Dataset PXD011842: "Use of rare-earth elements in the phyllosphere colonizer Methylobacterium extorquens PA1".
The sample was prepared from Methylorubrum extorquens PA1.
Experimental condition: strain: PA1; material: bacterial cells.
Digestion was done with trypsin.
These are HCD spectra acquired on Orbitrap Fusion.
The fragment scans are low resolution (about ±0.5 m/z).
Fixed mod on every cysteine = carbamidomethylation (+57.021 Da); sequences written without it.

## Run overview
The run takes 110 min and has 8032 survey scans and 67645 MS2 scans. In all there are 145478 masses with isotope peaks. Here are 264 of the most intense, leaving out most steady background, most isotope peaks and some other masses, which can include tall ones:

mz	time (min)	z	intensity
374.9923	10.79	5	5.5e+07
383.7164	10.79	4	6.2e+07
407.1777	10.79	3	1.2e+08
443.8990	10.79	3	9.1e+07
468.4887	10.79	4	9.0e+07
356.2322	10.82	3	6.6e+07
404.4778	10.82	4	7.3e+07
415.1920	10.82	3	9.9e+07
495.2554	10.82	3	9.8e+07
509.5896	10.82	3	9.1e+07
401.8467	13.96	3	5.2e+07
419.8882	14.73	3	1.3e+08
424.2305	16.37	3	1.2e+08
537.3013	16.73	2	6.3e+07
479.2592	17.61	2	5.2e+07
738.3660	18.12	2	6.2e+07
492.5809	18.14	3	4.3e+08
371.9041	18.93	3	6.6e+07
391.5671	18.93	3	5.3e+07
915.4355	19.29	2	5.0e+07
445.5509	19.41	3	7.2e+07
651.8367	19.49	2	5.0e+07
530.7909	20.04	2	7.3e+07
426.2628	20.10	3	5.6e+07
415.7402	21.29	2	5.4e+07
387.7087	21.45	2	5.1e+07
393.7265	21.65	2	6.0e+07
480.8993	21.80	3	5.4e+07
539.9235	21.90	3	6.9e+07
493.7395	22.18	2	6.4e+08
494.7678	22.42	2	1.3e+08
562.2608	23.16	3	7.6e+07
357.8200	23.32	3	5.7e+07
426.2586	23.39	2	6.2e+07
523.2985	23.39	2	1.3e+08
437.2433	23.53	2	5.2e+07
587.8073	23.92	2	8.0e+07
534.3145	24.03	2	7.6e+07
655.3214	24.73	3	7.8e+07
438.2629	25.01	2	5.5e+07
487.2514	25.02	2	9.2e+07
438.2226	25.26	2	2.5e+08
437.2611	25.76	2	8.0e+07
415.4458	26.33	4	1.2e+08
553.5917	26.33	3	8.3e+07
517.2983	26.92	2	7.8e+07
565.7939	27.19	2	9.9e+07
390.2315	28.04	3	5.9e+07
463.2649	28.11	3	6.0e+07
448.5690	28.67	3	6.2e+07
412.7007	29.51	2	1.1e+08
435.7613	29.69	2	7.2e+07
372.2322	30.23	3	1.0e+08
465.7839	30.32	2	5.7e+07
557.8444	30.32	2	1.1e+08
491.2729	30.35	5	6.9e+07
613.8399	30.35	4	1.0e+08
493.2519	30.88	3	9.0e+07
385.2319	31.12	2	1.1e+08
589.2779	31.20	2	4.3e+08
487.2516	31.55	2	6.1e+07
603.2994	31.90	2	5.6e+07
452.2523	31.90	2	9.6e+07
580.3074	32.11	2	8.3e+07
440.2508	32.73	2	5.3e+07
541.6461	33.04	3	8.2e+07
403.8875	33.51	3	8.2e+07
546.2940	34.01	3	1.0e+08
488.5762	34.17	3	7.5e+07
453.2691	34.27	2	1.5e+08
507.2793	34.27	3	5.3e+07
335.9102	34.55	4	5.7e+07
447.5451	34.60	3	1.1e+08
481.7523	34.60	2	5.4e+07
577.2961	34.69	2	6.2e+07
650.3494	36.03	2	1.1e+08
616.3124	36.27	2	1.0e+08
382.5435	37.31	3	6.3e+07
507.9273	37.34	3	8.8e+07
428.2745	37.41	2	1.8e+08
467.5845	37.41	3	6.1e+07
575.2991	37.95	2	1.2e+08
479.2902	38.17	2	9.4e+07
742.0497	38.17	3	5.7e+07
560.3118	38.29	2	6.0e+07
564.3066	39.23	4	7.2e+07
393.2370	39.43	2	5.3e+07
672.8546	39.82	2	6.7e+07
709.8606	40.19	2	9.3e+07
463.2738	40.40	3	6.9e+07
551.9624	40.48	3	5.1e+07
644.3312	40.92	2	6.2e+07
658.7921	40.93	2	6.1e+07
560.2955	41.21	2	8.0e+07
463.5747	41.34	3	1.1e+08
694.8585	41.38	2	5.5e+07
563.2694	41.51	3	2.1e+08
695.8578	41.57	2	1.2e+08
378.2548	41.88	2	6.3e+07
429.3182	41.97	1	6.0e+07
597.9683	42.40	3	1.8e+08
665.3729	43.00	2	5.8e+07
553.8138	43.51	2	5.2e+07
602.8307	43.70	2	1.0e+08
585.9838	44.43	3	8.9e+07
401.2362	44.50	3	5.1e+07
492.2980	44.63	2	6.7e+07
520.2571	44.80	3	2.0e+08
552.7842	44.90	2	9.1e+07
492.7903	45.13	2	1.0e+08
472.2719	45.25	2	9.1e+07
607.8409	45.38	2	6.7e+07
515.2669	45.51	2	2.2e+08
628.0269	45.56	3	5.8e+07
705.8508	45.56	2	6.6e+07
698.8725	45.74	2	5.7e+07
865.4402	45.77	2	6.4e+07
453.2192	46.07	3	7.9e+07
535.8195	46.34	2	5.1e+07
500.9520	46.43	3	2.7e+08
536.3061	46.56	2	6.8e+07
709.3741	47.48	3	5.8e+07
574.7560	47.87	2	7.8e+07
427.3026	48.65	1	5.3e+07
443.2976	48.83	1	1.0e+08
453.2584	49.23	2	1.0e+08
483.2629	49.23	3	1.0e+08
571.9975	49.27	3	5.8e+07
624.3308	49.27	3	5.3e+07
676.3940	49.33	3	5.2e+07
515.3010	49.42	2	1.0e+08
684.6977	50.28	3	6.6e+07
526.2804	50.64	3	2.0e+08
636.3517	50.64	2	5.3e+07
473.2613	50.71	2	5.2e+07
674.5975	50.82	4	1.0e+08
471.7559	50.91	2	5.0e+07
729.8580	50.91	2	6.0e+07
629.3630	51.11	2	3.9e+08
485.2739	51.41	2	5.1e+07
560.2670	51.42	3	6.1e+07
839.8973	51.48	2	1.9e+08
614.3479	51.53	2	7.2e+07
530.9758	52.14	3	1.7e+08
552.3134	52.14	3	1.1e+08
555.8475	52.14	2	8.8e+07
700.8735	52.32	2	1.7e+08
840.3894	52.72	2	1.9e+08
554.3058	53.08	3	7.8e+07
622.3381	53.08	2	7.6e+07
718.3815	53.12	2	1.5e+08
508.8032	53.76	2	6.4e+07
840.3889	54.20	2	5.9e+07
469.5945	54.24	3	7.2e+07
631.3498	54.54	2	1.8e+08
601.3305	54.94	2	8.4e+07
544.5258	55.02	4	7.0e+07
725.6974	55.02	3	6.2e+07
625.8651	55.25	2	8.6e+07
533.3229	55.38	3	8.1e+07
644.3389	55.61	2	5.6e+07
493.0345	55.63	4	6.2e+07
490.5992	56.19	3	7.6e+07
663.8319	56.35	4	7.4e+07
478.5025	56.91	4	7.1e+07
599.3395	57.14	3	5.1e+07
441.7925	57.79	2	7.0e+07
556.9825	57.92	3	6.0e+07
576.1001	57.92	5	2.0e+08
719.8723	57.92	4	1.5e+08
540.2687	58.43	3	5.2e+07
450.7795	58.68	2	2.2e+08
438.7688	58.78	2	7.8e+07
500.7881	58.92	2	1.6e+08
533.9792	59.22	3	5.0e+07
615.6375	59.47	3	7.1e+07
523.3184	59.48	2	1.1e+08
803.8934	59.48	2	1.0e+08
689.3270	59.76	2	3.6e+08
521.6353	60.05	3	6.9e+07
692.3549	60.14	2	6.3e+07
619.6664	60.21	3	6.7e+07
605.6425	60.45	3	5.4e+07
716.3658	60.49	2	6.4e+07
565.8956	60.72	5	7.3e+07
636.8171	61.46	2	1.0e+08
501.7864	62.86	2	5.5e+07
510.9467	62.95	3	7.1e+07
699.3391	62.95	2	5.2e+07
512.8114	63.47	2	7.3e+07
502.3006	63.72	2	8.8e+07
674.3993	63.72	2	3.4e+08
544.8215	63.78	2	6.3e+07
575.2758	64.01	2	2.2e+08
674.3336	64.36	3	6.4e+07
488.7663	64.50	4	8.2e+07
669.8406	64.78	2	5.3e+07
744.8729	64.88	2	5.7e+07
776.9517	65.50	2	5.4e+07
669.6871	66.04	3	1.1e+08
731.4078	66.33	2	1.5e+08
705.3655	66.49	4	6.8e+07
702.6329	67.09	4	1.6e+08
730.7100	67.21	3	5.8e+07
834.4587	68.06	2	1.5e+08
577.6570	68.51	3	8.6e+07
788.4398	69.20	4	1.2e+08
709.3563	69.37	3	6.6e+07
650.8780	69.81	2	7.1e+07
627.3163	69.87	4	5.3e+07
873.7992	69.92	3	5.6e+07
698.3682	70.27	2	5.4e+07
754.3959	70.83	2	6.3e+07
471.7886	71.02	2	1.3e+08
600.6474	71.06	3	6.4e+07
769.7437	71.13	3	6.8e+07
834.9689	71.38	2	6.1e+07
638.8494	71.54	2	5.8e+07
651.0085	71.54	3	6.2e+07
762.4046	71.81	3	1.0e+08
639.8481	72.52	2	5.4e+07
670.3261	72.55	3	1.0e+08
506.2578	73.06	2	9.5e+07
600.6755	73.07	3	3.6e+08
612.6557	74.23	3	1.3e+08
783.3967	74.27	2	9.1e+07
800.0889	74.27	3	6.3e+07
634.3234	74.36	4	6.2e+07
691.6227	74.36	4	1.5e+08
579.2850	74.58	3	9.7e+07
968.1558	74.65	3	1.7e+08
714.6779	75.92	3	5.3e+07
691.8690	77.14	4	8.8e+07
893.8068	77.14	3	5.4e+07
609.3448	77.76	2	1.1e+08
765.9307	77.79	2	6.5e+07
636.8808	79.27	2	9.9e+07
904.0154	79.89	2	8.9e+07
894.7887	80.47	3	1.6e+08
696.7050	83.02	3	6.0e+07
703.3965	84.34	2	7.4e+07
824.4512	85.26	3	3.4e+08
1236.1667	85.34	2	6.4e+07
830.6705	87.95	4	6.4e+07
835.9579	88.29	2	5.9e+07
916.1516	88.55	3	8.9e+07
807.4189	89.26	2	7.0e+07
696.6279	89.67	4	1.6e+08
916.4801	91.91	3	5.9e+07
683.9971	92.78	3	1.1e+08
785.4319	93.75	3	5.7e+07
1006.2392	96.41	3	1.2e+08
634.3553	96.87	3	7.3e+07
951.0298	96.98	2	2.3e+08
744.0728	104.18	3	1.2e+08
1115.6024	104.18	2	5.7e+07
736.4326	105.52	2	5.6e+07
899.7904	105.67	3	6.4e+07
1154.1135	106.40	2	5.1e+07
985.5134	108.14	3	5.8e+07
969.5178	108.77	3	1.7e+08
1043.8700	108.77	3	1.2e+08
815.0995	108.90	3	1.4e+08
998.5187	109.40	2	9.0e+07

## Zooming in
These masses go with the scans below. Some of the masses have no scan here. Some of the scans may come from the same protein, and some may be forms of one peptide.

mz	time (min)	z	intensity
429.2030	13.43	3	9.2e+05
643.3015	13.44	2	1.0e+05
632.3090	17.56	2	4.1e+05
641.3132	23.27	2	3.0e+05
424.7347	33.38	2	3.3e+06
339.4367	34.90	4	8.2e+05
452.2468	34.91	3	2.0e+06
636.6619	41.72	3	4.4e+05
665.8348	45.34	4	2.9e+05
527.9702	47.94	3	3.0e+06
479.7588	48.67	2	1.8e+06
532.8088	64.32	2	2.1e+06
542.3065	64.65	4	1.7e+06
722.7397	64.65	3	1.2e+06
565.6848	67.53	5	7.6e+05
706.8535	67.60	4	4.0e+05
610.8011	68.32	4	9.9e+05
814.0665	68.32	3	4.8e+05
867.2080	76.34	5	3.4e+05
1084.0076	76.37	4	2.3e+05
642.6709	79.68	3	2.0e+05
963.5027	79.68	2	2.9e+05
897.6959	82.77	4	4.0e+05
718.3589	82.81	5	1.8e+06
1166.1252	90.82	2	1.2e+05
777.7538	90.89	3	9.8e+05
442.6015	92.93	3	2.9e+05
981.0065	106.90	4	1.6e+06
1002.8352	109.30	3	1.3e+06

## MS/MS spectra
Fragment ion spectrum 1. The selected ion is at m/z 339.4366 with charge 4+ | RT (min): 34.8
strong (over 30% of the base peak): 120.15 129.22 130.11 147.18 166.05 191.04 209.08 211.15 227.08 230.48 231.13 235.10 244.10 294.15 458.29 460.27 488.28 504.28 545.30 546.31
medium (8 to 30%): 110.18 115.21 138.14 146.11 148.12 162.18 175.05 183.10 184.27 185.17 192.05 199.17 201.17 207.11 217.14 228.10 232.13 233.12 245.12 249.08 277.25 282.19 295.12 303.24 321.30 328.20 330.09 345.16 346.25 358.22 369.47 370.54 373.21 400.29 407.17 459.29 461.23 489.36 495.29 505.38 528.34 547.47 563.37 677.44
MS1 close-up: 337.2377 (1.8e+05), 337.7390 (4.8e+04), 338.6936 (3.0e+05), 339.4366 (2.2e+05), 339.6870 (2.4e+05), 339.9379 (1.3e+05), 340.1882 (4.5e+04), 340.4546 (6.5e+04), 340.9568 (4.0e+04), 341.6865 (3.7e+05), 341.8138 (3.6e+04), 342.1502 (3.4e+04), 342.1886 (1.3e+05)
Explained peaks: immonium H (110.18) | immonium F (120.15) | y1 (147.18) | b2-17 (227.08) | b2 (244.10) | y2 (294.15) | y5(2+) (321.30) | y3 (407.17) | b4 (488.28) | b4 M+1 (489.36) | y4 (504.28) | y4 M+1 (505.38)
Matches:
1. SRPFEPHPLFK (confident)

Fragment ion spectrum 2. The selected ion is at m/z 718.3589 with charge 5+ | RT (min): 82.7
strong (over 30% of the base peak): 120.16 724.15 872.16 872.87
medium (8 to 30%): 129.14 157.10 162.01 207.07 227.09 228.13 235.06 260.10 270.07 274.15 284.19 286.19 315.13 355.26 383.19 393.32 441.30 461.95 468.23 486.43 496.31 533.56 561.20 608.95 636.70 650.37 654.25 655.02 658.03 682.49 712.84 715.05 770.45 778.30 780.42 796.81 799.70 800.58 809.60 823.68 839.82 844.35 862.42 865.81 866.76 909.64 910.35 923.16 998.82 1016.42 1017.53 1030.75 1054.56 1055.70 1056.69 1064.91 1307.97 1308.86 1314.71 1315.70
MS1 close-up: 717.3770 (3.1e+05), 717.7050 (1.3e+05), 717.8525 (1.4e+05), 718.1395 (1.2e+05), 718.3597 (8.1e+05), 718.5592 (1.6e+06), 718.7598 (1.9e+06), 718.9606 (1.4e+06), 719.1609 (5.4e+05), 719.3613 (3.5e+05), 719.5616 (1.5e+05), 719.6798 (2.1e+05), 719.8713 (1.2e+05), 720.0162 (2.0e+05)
Explained peaks: immonium F (120.16) | y1-18 (129.14) | a2 (207.07) | b2 (235.06) | y2 (260.10) | b3-18 (274.15) | b4 (393.32) | y4-18 (468.23) | y4 (486.43) | y11(2+) (658.03) | p-18(5+) (715.05) | y6 (770.45) | y13(2+) (799.70) | b9-18 (844.35) | b9 (862.42) | y22(3+) (872.16) | y23(3+) (909.64) | y9 (1054.56) | y11 (1314.71)
Matches:
1. FSGTSPDGLLPETVEHEGHPWFIGVQFHPELK (probable)

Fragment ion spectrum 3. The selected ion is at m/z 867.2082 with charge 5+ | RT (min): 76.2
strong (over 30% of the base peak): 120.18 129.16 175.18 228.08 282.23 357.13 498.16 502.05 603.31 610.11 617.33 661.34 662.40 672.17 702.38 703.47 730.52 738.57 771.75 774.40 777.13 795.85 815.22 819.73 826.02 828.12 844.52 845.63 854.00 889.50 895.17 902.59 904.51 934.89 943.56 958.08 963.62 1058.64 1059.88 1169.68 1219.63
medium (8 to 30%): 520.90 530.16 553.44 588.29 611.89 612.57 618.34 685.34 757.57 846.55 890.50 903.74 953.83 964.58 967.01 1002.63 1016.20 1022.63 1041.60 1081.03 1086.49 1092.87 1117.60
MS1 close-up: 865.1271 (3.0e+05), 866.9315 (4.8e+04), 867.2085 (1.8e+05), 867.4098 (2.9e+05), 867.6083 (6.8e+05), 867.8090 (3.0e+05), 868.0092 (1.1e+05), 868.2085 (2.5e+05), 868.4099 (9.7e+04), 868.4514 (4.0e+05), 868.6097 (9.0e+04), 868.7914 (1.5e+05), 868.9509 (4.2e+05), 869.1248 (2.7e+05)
Explained peaks: immonium F (120.18) | y1 (175.18) | b9(2+) (530.16) | b5 (617.33) | b5 M+1 (618.34) | y5 (661.34) | b6 (730.52) | y6 (774.40) | y14(2+) (795.85) | b15(2+) (815.22) | y22(3+) (826.02) | b7 (844.52) | y7 (889.50) | b8 (943.56) | y26(3+) (963.62) | y8 (1002.63) | b9-17 (1041.60) | b9 (1058.64) | y9 (1117.60) | y21(2+) (1169.68)
Matches:
1. KLDPYLNVDPGTMSPTQHGEVFVTDDGAETDLDLGHYER (confident)

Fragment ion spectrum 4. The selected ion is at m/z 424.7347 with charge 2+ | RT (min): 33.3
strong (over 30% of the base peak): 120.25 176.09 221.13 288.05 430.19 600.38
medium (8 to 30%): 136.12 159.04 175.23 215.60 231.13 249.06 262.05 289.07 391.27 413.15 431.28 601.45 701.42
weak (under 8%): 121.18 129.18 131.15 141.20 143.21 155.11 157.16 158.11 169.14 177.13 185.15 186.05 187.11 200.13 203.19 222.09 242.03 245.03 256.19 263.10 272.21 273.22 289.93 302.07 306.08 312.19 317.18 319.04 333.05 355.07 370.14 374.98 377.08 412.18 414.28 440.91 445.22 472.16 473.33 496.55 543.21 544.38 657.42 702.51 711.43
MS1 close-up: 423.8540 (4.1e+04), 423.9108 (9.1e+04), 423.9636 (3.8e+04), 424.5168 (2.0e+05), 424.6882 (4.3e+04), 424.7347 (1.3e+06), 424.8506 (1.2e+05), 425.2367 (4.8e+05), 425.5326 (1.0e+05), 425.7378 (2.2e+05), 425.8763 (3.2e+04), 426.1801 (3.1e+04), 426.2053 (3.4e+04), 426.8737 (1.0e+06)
Explained peaks: y1 (175.23) | y4(2+) (215.60) | a2 (221.13) | b2-18 (231.13) | y2-17 (245.03) | b2 (249.06) | y2 (262.05) | b3-18 (288.05) | b3 (306.08) | y3 (333.05) | y4-18 (412.18) | y4-17 (413.15) | y4-17 M+1 (414.28) | y4 (430.19) | y4 M+1 (431.28) | y5 (543.21) | y6 (600.38) | y6 M+1 (601.45) | y7 (701.42) | y7 M+1 (702.51)
Matches:
1. FTGLPASR (confident)

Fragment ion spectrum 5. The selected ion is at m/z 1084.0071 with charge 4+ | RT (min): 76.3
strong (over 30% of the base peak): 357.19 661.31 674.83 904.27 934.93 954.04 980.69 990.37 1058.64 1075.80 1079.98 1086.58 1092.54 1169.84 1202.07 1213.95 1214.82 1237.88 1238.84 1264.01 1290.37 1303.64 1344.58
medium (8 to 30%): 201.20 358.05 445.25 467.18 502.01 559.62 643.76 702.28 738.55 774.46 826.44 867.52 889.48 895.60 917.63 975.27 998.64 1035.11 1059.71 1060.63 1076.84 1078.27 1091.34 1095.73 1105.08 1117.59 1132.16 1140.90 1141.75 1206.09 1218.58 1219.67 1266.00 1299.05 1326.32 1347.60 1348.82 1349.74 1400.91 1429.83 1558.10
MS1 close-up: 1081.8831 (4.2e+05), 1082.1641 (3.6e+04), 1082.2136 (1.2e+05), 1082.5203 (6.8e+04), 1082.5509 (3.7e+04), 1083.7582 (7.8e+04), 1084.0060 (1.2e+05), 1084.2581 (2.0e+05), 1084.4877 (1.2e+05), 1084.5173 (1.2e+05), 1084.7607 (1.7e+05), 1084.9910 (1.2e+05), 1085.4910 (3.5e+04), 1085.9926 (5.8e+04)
Explained peaks: b3 (357.19) | y7(2+) (445.25) | y3 (467.18) | y8(2+) (502.01) | y5 (661.31) | y13(2+) (738.55) | y6 (774.46) | b7-18 (826.44) | y7 (889.48) | b9 (1058.64) | b9 M+1 (1059.71) | b20(2+) (1091.34) | y30(3+) (1092.54) | y9 (1117.59) | b21(2+) or y20(2+) (1140.90) | y21(2+) (1169.84) | b22(2+) (1213.95) | y10 (1218.58) | y22(2+) (1237.88) | b23(2+) (1264.01) | y36(3+) (1326.32) | y11 (1347.60) | b29(2+) (1558.10)
Matches:
1. KLDPYLNVDPGTMSPTQHGEVFVTDDGAETDLDLGHYER via the M+1 peak (probable)

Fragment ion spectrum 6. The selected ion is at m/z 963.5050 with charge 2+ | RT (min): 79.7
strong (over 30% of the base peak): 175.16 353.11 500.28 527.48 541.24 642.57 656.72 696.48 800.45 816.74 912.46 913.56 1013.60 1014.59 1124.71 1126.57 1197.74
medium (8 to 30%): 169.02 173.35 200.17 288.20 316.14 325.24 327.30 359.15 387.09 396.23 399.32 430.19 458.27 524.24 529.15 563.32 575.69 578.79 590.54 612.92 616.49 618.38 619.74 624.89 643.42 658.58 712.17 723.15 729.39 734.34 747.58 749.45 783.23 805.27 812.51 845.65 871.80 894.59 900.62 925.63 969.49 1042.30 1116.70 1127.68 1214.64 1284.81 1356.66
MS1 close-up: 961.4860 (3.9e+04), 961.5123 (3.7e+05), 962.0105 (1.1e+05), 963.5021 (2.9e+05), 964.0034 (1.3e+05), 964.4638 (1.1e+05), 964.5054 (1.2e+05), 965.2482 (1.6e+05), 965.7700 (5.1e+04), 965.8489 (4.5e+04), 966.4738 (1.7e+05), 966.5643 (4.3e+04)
Explained peaks: y1 (175.16) | y2 (288.20) | a4 (325.24) | b4 (353.11) | y4 or b5 (500.28) | b7 or y12(2+) (642.57) | b8 (729.39) | b9 (800.45) | y8 (912.46) | y9 (1013.60) | y10 (1126.57) | y10 M+1 (1127.68) | y11 (1197.74) | y12 (1284.81)
Matches:
1. ALPAFAASALTPEGEPDIR (confident)

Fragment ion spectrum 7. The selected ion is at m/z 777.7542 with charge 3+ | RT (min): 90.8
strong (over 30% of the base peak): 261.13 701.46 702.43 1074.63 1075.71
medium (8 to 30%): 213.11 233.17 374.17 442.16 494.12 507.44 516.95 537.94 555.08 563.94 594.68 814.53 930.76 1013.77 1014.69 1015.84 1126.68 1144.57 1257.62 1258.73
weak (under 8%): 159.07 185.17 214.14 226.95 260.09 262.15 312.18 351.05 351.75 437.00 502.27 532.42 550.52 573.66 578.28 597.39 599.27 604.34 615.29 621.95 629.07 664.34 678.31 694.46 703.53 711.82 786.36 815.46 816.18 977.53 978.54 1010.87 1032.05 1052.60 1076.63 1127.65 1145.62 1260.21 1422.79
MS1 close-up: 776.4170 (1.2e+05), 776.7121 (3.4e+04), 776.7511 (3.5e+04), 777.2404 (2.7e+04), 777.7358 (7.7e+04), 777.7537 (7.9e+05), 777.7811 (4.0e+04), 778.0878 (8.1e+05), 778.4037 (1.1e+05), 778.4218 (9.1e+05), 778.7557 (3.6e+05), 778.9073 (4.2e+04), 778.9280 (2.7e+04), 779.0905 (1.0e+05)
Explained peaks: y2 (260.09) | b9-18(2+) (507.44) | y10(2+) (537.94) | b10-18(2+) (563.94) | y11(2+) (594.68) | y6 (604.34) | y7 (701.46) | y7 M+1 (702.43) | y8 (814.53) | y8 M+1 (815.46) | b14(2+) (816.18) | y9 (977.53) | y9 M+1 (978.54) | y10 (1074.63) | b10-18 (1126.68) | b10-18 M+1 (1127.65) | b10 (1144.57) | b10 M+1 (1145.62) | b11 (1257.62) | b11 M+1 (1258.73)
Matches:
1. GSVCYLHLTLLPYIPSAGELK (probable)

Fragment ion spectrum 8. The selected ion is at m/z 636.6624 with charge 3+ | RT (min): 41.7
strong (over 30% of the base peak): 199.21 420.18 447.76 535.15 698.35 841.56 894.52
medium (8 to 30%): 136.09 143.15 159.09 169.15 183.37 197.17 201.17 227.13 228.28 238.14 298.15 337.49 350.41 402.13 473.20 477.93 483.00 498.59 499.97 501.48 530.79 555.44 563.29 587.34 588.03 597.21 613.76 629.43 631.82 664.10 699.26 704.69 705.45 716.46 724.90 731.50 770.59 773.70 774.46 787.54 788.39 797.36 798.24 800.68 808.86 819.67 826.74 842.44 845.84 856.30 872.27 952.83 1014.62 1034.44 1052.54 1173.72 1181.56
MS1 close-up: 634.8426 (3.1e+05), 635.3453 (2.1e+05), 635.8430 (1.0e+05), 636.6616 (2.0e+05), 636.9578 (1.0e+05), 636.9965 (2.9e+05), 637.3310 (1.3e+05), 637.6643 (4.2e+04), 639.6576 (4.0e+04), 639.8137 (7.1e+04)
Explained peaks: immonium Y (136.09) | a2 (199.21) | b2 (227.13) | b3 (298.15) | y4-18 (402.13) | y4 (420.18) | y8(2+) (447.76) | y5 (535.15) | y6 (698.35) | y6 M+1 (699.26) | y13(2+) (704.69) | y7 (797.36) | y7 M+1 (798.24) | y16(2+) (841.56) | b8 (856.30) | y8 (894.52) | b10 (1014.62) | y10 (1052.54) | y11 (1181.56)
Matches:
1. LIASDKVEGTPVYDSTGR (confident)

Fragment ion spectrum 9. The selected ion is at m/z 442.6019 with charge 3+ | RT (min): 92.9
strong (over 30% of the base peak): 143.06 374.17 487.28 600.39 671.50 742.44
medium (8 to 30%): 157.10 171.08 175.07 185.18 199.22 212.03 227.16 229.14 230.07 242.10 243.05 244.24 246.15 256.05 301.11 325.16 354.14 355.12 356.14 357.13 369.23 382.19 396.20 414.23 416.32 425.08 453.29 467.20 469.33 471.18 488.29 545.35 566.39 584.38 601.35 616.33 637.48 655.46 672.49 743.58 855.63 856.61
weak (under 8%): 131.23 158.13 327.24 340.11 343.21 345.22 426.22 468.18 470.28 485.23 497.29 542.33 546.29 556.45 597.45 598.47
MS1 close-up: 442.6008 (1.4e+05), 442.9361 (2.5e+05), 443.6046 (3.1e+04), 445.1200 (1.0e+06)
Explained peaks: a2 (143.06) | y1-18 (157.10) | b2 (171.08) | y1 (175.07) | y2-17 (229.14) | b3 (242.10) | y2 (246.15) | y3-18 (356.14) | y3 (374.17) | b5-18 (382.19) | b6 (471.18) | y4 (487.28) | y4 M+1 (488.29) | b7 (584.38) | y5 (600.39) | y5 M+1 (601.35) | b8 (655.46) | y6 (671.50) | y6 M+1 (672.49) | y7 (742.44) | y7 M+1 (743.58) | y8 (855.63)
Matches:
1. GLASAALAALLQAR (confident)

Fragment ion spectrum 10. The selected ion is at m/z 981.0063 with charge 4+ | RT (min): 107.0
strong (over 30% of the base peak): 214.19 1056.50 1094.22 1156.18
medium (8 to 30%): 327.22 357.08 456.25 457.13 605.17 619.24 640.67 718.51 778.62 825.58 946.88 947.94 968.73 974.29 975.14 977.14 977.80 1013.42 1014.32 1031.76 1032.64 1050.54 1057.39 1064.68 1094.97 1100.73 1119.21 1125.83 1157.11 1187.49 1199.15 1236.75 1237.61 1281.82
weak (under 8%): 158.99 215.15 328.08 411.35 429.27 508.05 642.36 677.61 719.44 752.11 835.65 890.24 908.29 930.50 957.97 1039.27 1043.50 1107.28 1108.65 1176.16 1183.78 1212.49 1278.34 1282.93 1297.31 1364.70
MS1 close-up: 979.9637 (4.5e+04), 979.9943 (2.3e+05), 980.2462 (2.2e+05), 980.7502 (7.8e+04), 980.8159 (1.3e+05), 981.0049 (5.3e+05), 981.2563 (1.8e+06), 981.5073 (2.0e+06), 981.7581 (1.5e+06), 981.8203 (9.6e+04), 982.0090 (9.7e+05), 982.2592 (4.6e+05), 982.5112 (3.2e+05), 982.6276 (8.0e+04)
Explained peaks: immonium W (158.99) | b2 (214.19) | b3 (327.22) | b4 (456.25) | b5 (642.36) | y7 (718.51) | y7 M+1 (719.44) | y16(2+) (825.58) | y17-18(2+) (890.24) | y26(3+) (946.88) | y18(2+) (947.94) | y19-18(2+) (974.29) | y28(3+) (1013.42) | y20(2+) (1031.76) | y10 (1043.50) | y29(3+) (1056.50) | y30(3+) (1094.22) | y11 (1100.73) | y31(3+) (1156.18) | b10 (1183.78) | y32(3+) (1199.15) | y33(3+) (1236.75)
Matches:
1. VNLEWIEAEVFEREDPAPFLEGLHGILVPGGFGQR (confident)

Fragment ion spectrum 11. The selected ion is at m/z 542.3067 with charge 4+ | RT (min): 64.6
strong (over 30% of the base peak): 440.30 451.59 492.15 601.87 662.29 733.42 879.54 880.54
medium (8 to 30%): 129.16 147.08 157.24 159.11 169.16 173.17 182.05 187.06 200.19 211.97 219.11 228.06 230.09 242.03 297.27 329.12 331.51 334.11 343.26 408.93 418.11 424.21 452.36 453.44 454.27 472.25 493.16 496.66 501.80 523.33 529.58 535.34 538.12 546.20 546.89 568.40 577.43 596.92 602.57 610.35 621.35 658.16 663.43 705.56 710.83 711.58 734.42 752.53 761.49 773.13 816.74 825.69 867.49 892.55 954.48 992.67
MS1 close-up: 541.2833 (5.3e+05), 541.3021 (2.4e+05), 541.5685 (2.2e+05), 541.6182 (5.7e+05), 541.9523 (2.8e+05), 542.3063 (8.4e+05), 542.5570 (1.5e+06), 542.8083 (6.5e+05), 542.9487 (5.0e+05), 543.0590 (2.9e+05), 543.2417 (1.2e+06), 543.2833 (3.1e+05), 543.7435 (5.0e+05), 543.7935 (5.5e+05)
Explained peaks: a1 or y1-18 (129.16) | y1 (147.08) | b3 (329.12) | y8(2+) (440.30) | b4 (492.15) | b4 M+1 (493.16) | y5 (546.20) | y11(2+) (610.35) | b6 (662.29) | b7 (733.42) | b7 M+1 (734.42) | b14(2+) (761.49) | y8 (879.54) | y8 M+1 (880.54) | b18(2+) (954.48) | y9 (992.67)
Matches:
1. RGDYLGATIQVIPHVTNAIK (confident)

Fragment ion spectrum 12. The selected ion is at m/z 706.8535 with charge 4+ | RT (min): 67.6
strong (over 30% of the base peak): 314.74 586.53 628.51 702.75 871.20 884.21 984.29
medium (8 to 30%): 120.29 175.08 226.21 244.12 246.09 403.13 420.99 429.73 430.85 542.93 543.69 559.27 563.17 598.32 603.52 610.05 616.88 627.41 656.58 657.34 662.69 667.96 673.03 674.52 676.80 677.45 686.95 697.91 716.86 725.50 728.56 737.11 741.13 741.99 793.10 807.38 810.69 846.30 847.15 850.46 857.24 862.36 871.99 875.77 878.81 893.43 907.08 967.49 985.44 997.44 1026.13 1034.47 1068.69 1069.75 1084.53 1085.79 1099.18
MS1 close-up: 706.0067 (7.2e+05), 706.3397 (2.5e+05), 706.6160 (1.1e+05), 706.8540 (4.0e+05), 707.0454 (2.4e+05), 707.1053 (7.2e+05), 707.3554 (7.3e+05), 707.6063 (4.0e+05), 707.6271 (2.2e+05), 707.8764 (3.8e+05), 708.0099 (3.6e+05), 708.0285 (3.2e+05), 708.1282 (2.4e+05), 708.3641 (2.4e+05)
Explained peaks: y1 (175.08) | y5(2+) (314.74) | y3 (403.13) | y7(2+) (429.73) | y9(2+) (542.93) | y14(3+) (586.53) | b11(2+) (603.52) | y5 (628.51) | b12-18(2+) (667.96) | y11(2+) (673.03) | b12(2+) (676.80) | p-18(4+) (702.75) | y12(2+) (737.11) | b13(2+) (741.13) | y13(2+) (810.69) | b15(2+) (871.20) | y14(2+) (878.81) | b23(3+) or b8 (884.21) | b17(2+) (984.29) | b9 (997.44) | b18(2+) (1034.47) | b10 (1068.69) | b10 M+1 (1069.75) | y9 (1084.53) | b19(2+) (1099.18)
Matches:
1. EAGLDREILAHFQMEPETEPKLDR (confident)

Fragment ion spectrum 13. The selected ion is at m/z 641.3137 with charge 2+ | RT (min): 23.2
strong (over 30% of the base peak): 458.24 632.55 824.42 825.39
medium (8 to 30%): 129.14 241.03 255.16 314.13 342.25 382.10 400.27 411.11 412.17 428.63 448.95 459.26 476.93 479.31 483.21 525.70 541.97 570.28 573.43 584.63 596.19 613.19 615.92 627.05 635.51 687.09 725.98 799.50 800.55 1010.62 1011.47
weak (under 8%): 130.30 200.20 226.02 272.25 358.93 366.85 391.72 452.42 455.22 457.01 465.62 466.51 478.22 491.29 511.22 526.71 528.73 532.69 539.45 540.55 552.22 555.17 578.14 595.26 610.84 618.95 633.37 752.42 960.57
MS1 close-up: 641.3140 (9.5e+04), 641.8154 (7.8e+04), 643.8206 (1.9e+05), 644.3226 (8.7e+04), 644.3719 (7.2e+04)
Explained peaks: b2 (226.02) | y2-17 (255.16) | y2 (272.25) | y3-17 (342.25) | y7(2+) (400.27) | a4 (455.22) | y4 (458.24) | y4 M+1 (459.26) | b4 (483.21) | y5 (573.43) | p-18(2+) (632.55) | y7 (799.50) | y7 M+1 (800.55) | b7 (824.42) | b7 M+1 (825.39) | b9 (1010.62) | b9 M+1 (1011.47)
Matches:
1. (pyro)-QNTRPEDVSPR (confident)

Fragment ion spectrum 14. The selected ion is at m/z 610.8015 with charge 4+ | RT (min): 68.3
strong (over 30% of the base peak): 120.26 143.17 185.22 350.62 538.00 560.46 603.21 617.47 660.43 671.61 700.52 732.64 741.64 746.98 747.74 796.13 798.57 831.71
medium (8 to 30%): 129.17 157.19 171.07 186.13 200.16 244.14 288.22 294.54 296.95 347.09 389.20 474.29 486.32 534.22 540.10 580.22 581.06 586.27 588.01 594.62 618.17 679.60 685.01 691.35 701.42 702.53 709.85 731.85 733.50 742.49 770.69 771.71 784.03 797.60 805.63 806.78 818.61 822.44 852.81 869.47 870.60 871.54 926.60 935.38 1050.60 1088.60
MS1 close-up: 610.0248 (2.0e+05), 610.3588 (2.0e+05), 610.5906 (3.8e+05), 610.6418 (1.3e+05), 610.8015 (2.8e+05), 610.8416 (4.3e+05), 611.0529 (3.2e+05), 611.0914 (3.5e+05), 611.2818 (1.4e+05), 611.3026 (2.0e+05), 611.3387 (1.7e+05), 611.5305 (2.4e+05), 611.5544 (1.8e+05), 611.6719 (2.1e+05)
Relative to scan 12, this peptide measures about 384.21 Da lighter. Moved by the same mass, divided by the ion's charge: scan 12's y5 to 244.14 (y2 here), y9 to 700.52 (y6 here), y9(2+) to 350.62 (y6(2+) here), y13(2+) to 618.17 (y10(2+) here).
Explained peaks: immonium F (120.26) | y1-18 (129.17) | y2 (244.14) | y6(2+) (350.62) | y4 (474.29) | b5 (486.32) | b14(3+) (538.00) | y5-17 (586.27) | y5 (603.21) | y10(2+) (618.17) | y6 (700.52) | y6 M+1 (701.42) | b13-18(2+) (731.85) | y19(3+) (747.74) | b14-18(2+) (797.60) | b10-18 (1050.60) | y9 (1088.60)
Matches:
1. EAGLDREILAHFQMEPETEPK (confident)

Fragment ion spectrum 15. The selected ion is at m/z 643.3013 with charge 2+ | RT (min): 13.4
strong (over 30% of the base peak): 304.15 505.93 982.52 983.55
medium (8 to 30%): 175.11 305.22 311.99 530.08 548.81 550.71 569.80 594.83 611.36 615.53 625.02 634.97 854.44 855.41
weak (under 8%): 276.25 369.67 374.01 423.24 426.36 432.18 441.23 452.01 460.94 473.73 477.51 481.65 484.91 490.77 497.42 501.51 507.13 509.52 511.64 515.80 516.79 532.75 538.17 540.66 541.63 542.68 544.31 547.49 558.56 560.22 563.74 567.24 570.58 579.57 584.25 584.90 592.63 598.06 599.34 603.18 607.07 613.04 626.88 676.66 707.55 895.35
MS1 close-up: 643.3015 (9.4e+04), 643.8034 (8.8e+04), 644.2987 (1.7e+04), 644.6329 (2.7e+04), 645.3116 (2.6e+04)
Explained peaks: y1 (175.11) | y2 (304.15) | b3 (432.18) | y8(2+) (505.93) | y7 (854.44) | y7 M+1 (855.41) | b8 (982.52) | b8 M+1 (983.55)
Matches:
1. CDRPIPQDER (probable)

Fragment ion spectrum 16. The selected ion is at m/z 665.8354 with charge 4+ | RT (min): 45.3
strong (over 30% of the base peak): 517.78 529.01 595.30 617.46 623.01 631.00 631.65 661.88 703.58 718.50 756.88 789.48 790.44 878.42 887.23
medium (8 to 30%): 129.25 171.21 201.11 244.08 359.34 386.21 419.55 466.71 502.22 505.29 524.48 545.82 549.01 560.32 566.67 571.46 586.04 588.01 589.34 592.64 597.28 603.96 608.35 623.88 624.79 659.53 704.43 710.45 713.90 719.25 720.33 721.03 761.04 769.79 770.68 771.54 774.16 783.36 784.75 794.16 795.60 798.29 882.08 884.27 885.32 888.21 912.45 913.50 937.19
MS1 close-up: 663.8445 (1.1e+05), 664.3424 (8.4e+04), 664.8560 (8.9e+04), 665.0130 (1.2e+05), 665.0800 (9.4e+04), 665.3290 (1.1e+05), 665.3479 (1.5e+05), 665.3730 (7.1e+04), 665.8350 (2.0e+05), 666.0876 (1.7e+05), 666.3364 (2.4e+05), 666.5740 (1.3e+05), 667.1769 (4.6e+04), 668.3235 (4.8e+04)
Explained peaks: y4 (502.22) | y5 (617.46) | b11(2+) (623.01) | y6 (718.50) | y7 (789.48) | y7 M+1 (790.44) | b15(2+) (794.16) | b17(2+) (887.23)
Matches:
1. AYRKPGTLELDPTSGEGVATDETPR (probable)

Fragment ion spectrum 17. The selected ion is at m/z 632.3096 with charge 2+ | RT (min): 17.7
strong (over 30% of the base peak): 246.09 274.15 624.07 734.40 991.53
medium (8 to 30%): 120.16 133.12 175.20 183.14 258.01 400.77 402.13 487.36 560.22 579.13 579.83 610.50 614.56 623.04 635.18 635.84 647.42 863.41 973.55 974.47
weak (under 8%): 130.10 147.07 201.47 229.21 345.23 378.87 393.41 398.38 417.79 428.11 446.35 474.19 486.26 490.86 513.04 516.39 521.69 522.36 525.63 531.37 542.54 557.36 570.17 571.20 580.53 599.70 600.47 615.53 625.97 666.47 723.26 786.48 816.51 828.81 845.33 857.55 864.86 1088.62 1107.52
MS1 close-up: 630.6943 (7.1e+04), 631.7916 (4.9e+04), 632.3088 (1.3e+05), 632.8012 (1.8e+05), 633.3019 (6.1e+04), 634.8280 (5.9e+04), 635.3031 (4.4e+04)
Explained peaks: y1 (175.20) | b8(2+) (400.77) | b4 (428.11) | y4-18 (446.35) | a5 (487.36) | b9 (857.55) | y11 (1107.52)
Matches:
1. RAAESDLGGTMR (probable)

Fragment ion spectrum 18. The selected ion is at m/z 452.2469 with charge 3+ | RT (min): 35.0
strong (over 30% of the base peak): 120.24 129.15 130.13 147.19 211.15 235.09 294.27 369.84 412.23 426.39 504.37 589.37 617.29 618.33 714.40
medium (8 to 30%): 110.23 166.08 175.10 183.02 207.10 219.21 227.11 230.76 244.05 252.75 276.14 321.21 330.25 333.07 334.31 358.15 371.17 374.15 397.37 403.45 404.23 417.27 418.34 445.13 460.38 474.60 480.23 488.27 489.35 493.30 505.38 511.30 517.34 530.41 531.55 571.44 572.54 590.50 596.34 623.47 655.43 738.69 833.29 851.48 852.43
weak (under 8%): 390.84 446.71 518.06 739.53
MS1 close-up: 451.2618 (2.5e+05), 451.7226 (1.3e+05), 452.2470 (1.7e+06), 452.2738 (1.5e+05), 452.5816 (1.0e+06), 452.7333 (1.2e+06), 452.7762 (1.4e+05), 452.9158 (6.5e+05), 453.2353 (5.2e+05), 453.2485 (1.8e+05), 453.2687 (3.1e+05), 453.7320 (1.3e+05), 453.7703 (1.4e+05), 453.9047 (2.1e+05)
Same neutral mass as scan 1, at another charge and at about the same time. Recurring here: scan 1's b4, y1, y2, y4 and y5(2+).
Explained peaks: immonium H (110.23) | immonium F (120.24) | y1-18 (129.15) | y1 (147.19) | y4(2+) (252.75) | y2 (294.27) | y5(2+) (321.21) | y6(2+) (369.84) | b7(2+) (426.39) | b4 (488.27) | b4 M+1 (489.35) | y4 (504.37) | y4 M+1 (505.38) | b9(2+) (531.55) | b5 (617.29) | b5 M+1 (618.33) | b6 (714.40) | b7 (851.48) | b7 M+1 (852.43)
Matches:
1. SRPFEPHPLFK (confident)

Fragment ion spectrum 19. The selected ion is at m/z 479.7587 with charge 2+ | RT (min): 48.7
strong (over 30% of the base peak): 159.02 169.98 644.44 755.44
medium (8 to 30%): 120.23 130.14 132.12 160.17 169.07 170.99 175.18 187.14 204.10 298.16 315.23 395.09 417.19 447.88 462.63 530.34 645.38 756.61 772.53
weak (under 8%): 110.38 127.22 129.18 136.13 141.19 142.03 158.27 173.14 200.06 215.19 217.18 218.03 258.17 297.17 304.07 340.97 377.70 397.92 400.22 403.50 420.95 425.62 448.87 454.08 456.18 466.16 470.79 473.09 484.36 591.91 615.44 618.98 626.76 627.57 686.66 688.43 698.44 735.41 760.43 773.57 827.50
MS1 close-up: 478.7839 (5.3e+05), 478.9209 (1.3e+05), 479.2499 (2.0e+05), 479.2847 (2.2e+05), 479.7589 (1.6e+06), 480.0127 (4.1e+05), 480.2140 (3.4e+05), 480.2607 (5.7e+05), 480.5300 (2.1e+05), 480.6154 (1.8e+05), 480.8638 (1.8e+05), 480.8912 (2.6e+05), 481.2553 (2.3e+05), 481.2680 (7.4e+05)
Explained peaks: y1 (175.18) | b2-18 (297.17) | b2-17 (298.16) | b2 (315.23) | y3 (417.19) | y4 (530.34) | y5 (644.44) | y5 M+1 (645.38) | y6-17 (755.44) | y6-17 M+1 (756.61) | y6 (772.53) | y6 M+1 (773.57)
Matches:
1. WQNILER (confident)

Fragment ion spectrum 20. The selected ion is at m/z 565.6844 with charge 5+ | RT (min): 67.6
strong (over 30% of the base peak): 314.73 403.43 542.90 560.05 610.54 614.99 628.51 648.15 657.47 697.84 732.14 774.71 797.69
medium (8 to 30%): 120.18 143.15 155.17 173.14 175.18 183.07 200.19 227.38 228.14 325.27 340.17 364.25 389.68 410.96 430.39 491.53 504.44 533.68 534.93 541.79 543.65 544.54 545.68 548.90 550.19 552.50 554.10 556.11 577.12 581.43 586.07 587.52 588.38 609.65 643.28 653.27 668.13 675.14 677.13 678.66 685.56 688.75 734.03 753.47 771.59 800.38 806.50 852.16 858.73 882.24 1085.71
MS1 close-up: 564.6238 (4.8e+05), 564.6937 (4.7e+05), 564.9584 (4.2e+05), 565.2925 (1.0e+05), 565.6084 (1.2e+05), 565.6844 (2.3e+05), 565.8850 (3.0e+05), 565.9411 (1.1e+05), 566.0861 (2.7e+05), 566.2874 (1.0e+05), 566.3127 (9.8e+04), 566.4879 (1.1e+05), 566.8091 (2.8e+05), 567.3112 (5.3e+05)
The same neutral mass as scan 12, at another charge and at about the same time. Recurring here: scan 12's b12(2+), y1, y3, y5, y5(2+) and y9(2+).
Explained peaks: immonium F (120.18) | a2 (173.14) | y1 (175.18) | y5(2+) (314.73) | y3 (403.43) | y9(2+) (542.90) | y5 (628.51) | y16(3+) (648.15) | b12-18(2+) (668.13) | b12(2+) (677.13) | b13-18(2+) (732.14) | b7-18 (753.47) | b7 (771.59) | b14-18(2+) (797.69) | b14(2+) (806.50) | y7 (858.73)
Matches:
1. EAGLDREILAHFQMEPETEPKLDR (probable)

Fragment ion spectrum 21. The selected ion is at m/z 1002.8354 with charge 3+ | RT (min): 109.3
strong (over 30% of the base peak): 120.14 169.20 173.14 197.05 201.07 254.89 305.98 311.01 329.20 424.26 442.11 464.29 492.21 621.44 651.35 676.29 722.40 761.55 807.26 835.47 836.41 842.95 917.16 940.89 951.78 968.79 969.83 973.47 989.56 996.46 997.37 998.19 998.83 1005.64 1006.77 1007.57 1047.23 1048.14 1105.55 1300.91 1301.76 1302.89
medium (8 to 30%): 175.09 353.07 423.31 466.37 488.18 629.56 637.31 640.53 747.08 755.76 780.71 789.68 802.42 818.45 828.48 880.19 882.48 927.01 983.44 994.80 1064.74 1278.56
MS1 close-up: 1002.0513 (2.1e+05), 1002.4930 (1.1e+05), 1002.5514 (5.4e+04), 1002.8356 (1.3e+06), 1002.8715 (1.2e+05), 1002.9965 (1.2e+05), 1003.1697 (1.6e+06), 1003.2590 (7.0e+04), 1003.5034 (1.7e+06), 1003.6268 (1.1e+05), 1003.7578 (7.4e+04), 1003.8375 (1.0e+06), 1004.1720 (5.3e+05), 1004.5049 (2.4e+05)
Explained peaks: immonium F (120.14) | a2 (173.14) | y1 (175.09) | b2 (201.07) | y2 (305.98) | b4 (329.20) | y3 (492.21) | y4 (621.44) | y5 (722.40) | b17-18(2+) (780.71) | b17(2+) (789.68) | y6-17 (818.45) | y6 (835.47) | b10-18 (882.48) | b11-18 (983.44) | y18-18(2+) (994.80) | y8 (1005.64) | y8 M+1 (1006.77) | y11 (1300.91)
Matches:
1. SLAGIEGANSTEFGATAEPVVGLLTEWMR (probable)

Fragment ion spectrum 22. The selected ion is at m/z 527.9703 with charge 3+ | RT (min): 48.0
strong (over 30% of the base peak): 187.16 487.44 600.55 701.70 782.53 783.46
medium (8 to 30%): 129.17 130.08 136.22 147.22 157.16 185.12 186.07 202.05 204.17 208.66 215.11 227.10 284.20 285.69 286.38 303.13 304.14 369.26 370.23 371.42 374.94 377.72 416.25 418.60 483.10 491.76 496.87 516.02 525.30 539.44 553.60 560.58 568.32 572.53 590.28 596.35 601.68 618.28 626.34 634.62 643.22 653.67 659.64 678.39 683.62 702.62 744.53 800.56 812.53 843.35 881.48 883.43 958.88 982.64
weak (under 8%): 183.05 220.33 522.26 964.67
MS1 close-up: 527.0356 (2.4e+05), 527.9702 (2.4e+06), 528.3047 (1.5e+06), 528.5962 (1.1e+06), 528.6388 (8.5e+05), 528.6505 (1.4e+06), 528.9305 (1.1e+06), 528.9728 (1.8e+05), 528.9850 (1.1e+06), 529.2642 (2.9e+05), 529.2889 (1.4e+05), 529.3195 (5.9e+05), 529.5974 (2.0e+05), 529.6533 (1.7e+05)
Explained peaks: y1 (147.22) | y2-18 or b3(2+) (186.07) | y2-17 (187.16) | y2 (204.17) | y3 (303.13) | b3 (370.23) | b3 M+1 (371.42) | y4 (416.25) | y5 (487.44) | b9(2+) (491.76) | p-18(3+) (522.26) | b5 (596.35) | y6 (600.55) | y6 M+1 (601.68) | y7 (701.70) | y7 M+1 (702.62) | b7 (782.53) | b7 M+1 (783.46) | y8 (800.56) | b8 (881.48) | b9-18 (964.67) | b9 (982.64)
Matches:
1. VRNPEGEVTIAIVGK (confident)

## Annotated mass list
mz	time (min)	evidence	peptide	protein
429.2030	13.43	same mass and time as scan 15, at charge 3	CDRPIPQDER	pyrG
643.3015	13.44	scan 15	CDRPIPQDER	pyrG
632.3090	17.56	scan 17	RAAESDLGGTMR	pyrG
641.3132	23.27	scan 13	(pyro)-QNTRPEDVSPR	Uncharacterized protein (A0AAX3WMQ6)
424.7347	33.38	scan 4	FTGLPASR	pyrG
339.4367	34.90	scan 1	SRPFEPHPLFK	pyrG
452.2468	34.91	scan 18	SRPFEPHPLFK	pyrG
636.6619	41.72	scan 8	LIASDKVEGTPVYDSTGR	PRC-barrel domain-containing protein (A0A1S1P1B0)
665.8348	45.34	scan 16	AYRKPGTLELDPTSGEGVATDETPR	PRC-barrel domain-containing protein (A0A1S1P1B0)
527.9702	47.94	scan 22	VRNPEGEVTIAIVGK	pyrG
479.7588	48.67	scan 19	WQNILER	pyrG
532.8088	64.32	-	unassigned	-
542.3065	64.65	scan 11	RGDYLGATIQVIPHVTNAIK	pyrG
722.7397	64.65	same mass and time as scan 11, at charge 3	RGDYLGATIQVIPHVTNAIK	pyrG
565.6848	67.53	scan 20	EAGLDREILAHFQMEPETEPKLDR	pyrG
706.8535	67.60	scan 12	EAGLDREILAHFQMEPETEPKLDR	pyrG
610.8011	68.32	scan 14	EAGLDREILAHFQMEPETEPK	pyrG
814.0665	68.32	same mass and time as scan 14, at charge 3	EAGLDREILAHFQMEPETEPK	pyrG
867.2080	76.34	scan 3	KLDPYLNVDPGTMSPTQHGEVFVTDDGAETDLDLGHYER	pyrG
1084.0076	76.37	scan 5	KLDPYLNVDPGTMSPTQHGEVFVTDDGAETDLDLGHYER via the M+1 peak	pyrG
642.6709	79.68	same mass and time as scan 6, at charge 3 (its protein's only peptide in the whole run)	ALPAFAASALTPEGEPDIR	Putative nucleoside phosphorylase (A0A2N9ANB0) (rests on one peptide)
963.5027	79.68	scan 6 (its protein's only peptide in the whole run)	ALPAFAASALTPEGEPDIR	Putative nucleoside phosphorylase (A0A2N9ANB0) (rests on one peptide)
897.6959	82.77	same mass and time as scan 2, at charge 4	FSGTSPDGLLPETVEHEGHPWFIGVQFHPELK	pyrG
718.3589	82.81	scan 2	FSGTSPDGLLPETVEHEGHPWFIGVQFHPELK	pyrG
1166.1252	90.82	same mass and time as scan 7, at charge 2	GSVCYLHLTLLPYIPSAGELK	pyrG
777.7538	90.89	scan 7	GSVCYLHLTLLPYIPSAGELK	pyrG
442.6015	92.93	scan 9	GLASAALAALLQAR	pyrG
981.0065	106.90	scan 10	VNLEWIEAEVFEREDPAPFLEGLHGILVPGGFGQR	pyrG
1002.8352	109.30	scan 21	SLAGIEGANSTEFGATAEPVVGLLTEWMR	pyrG

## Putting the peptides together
- Scans 1, 2, 3, 4, 5, 7, 9, 10, 11, 12, 14, 15, 17, 18, 19, 20, 21 and 22: 15 peptides of CTP synthase (pyrG, B7KUU9, Methylorubrum extorquens). These scans cover residues 18-31, 39-85, 104-123, 166-186, 211-220, 252-297, 323-357, 393-421, 428-439 and 487-529 of its 542 residues.
- Scans 8 and 16: 2 peptides of PRC-barrel domain-containing protein (BK022_22635, A0A1S1P1B0, Methylorubrum extorquens). These scans cover residues 10-52 of its 146 residues.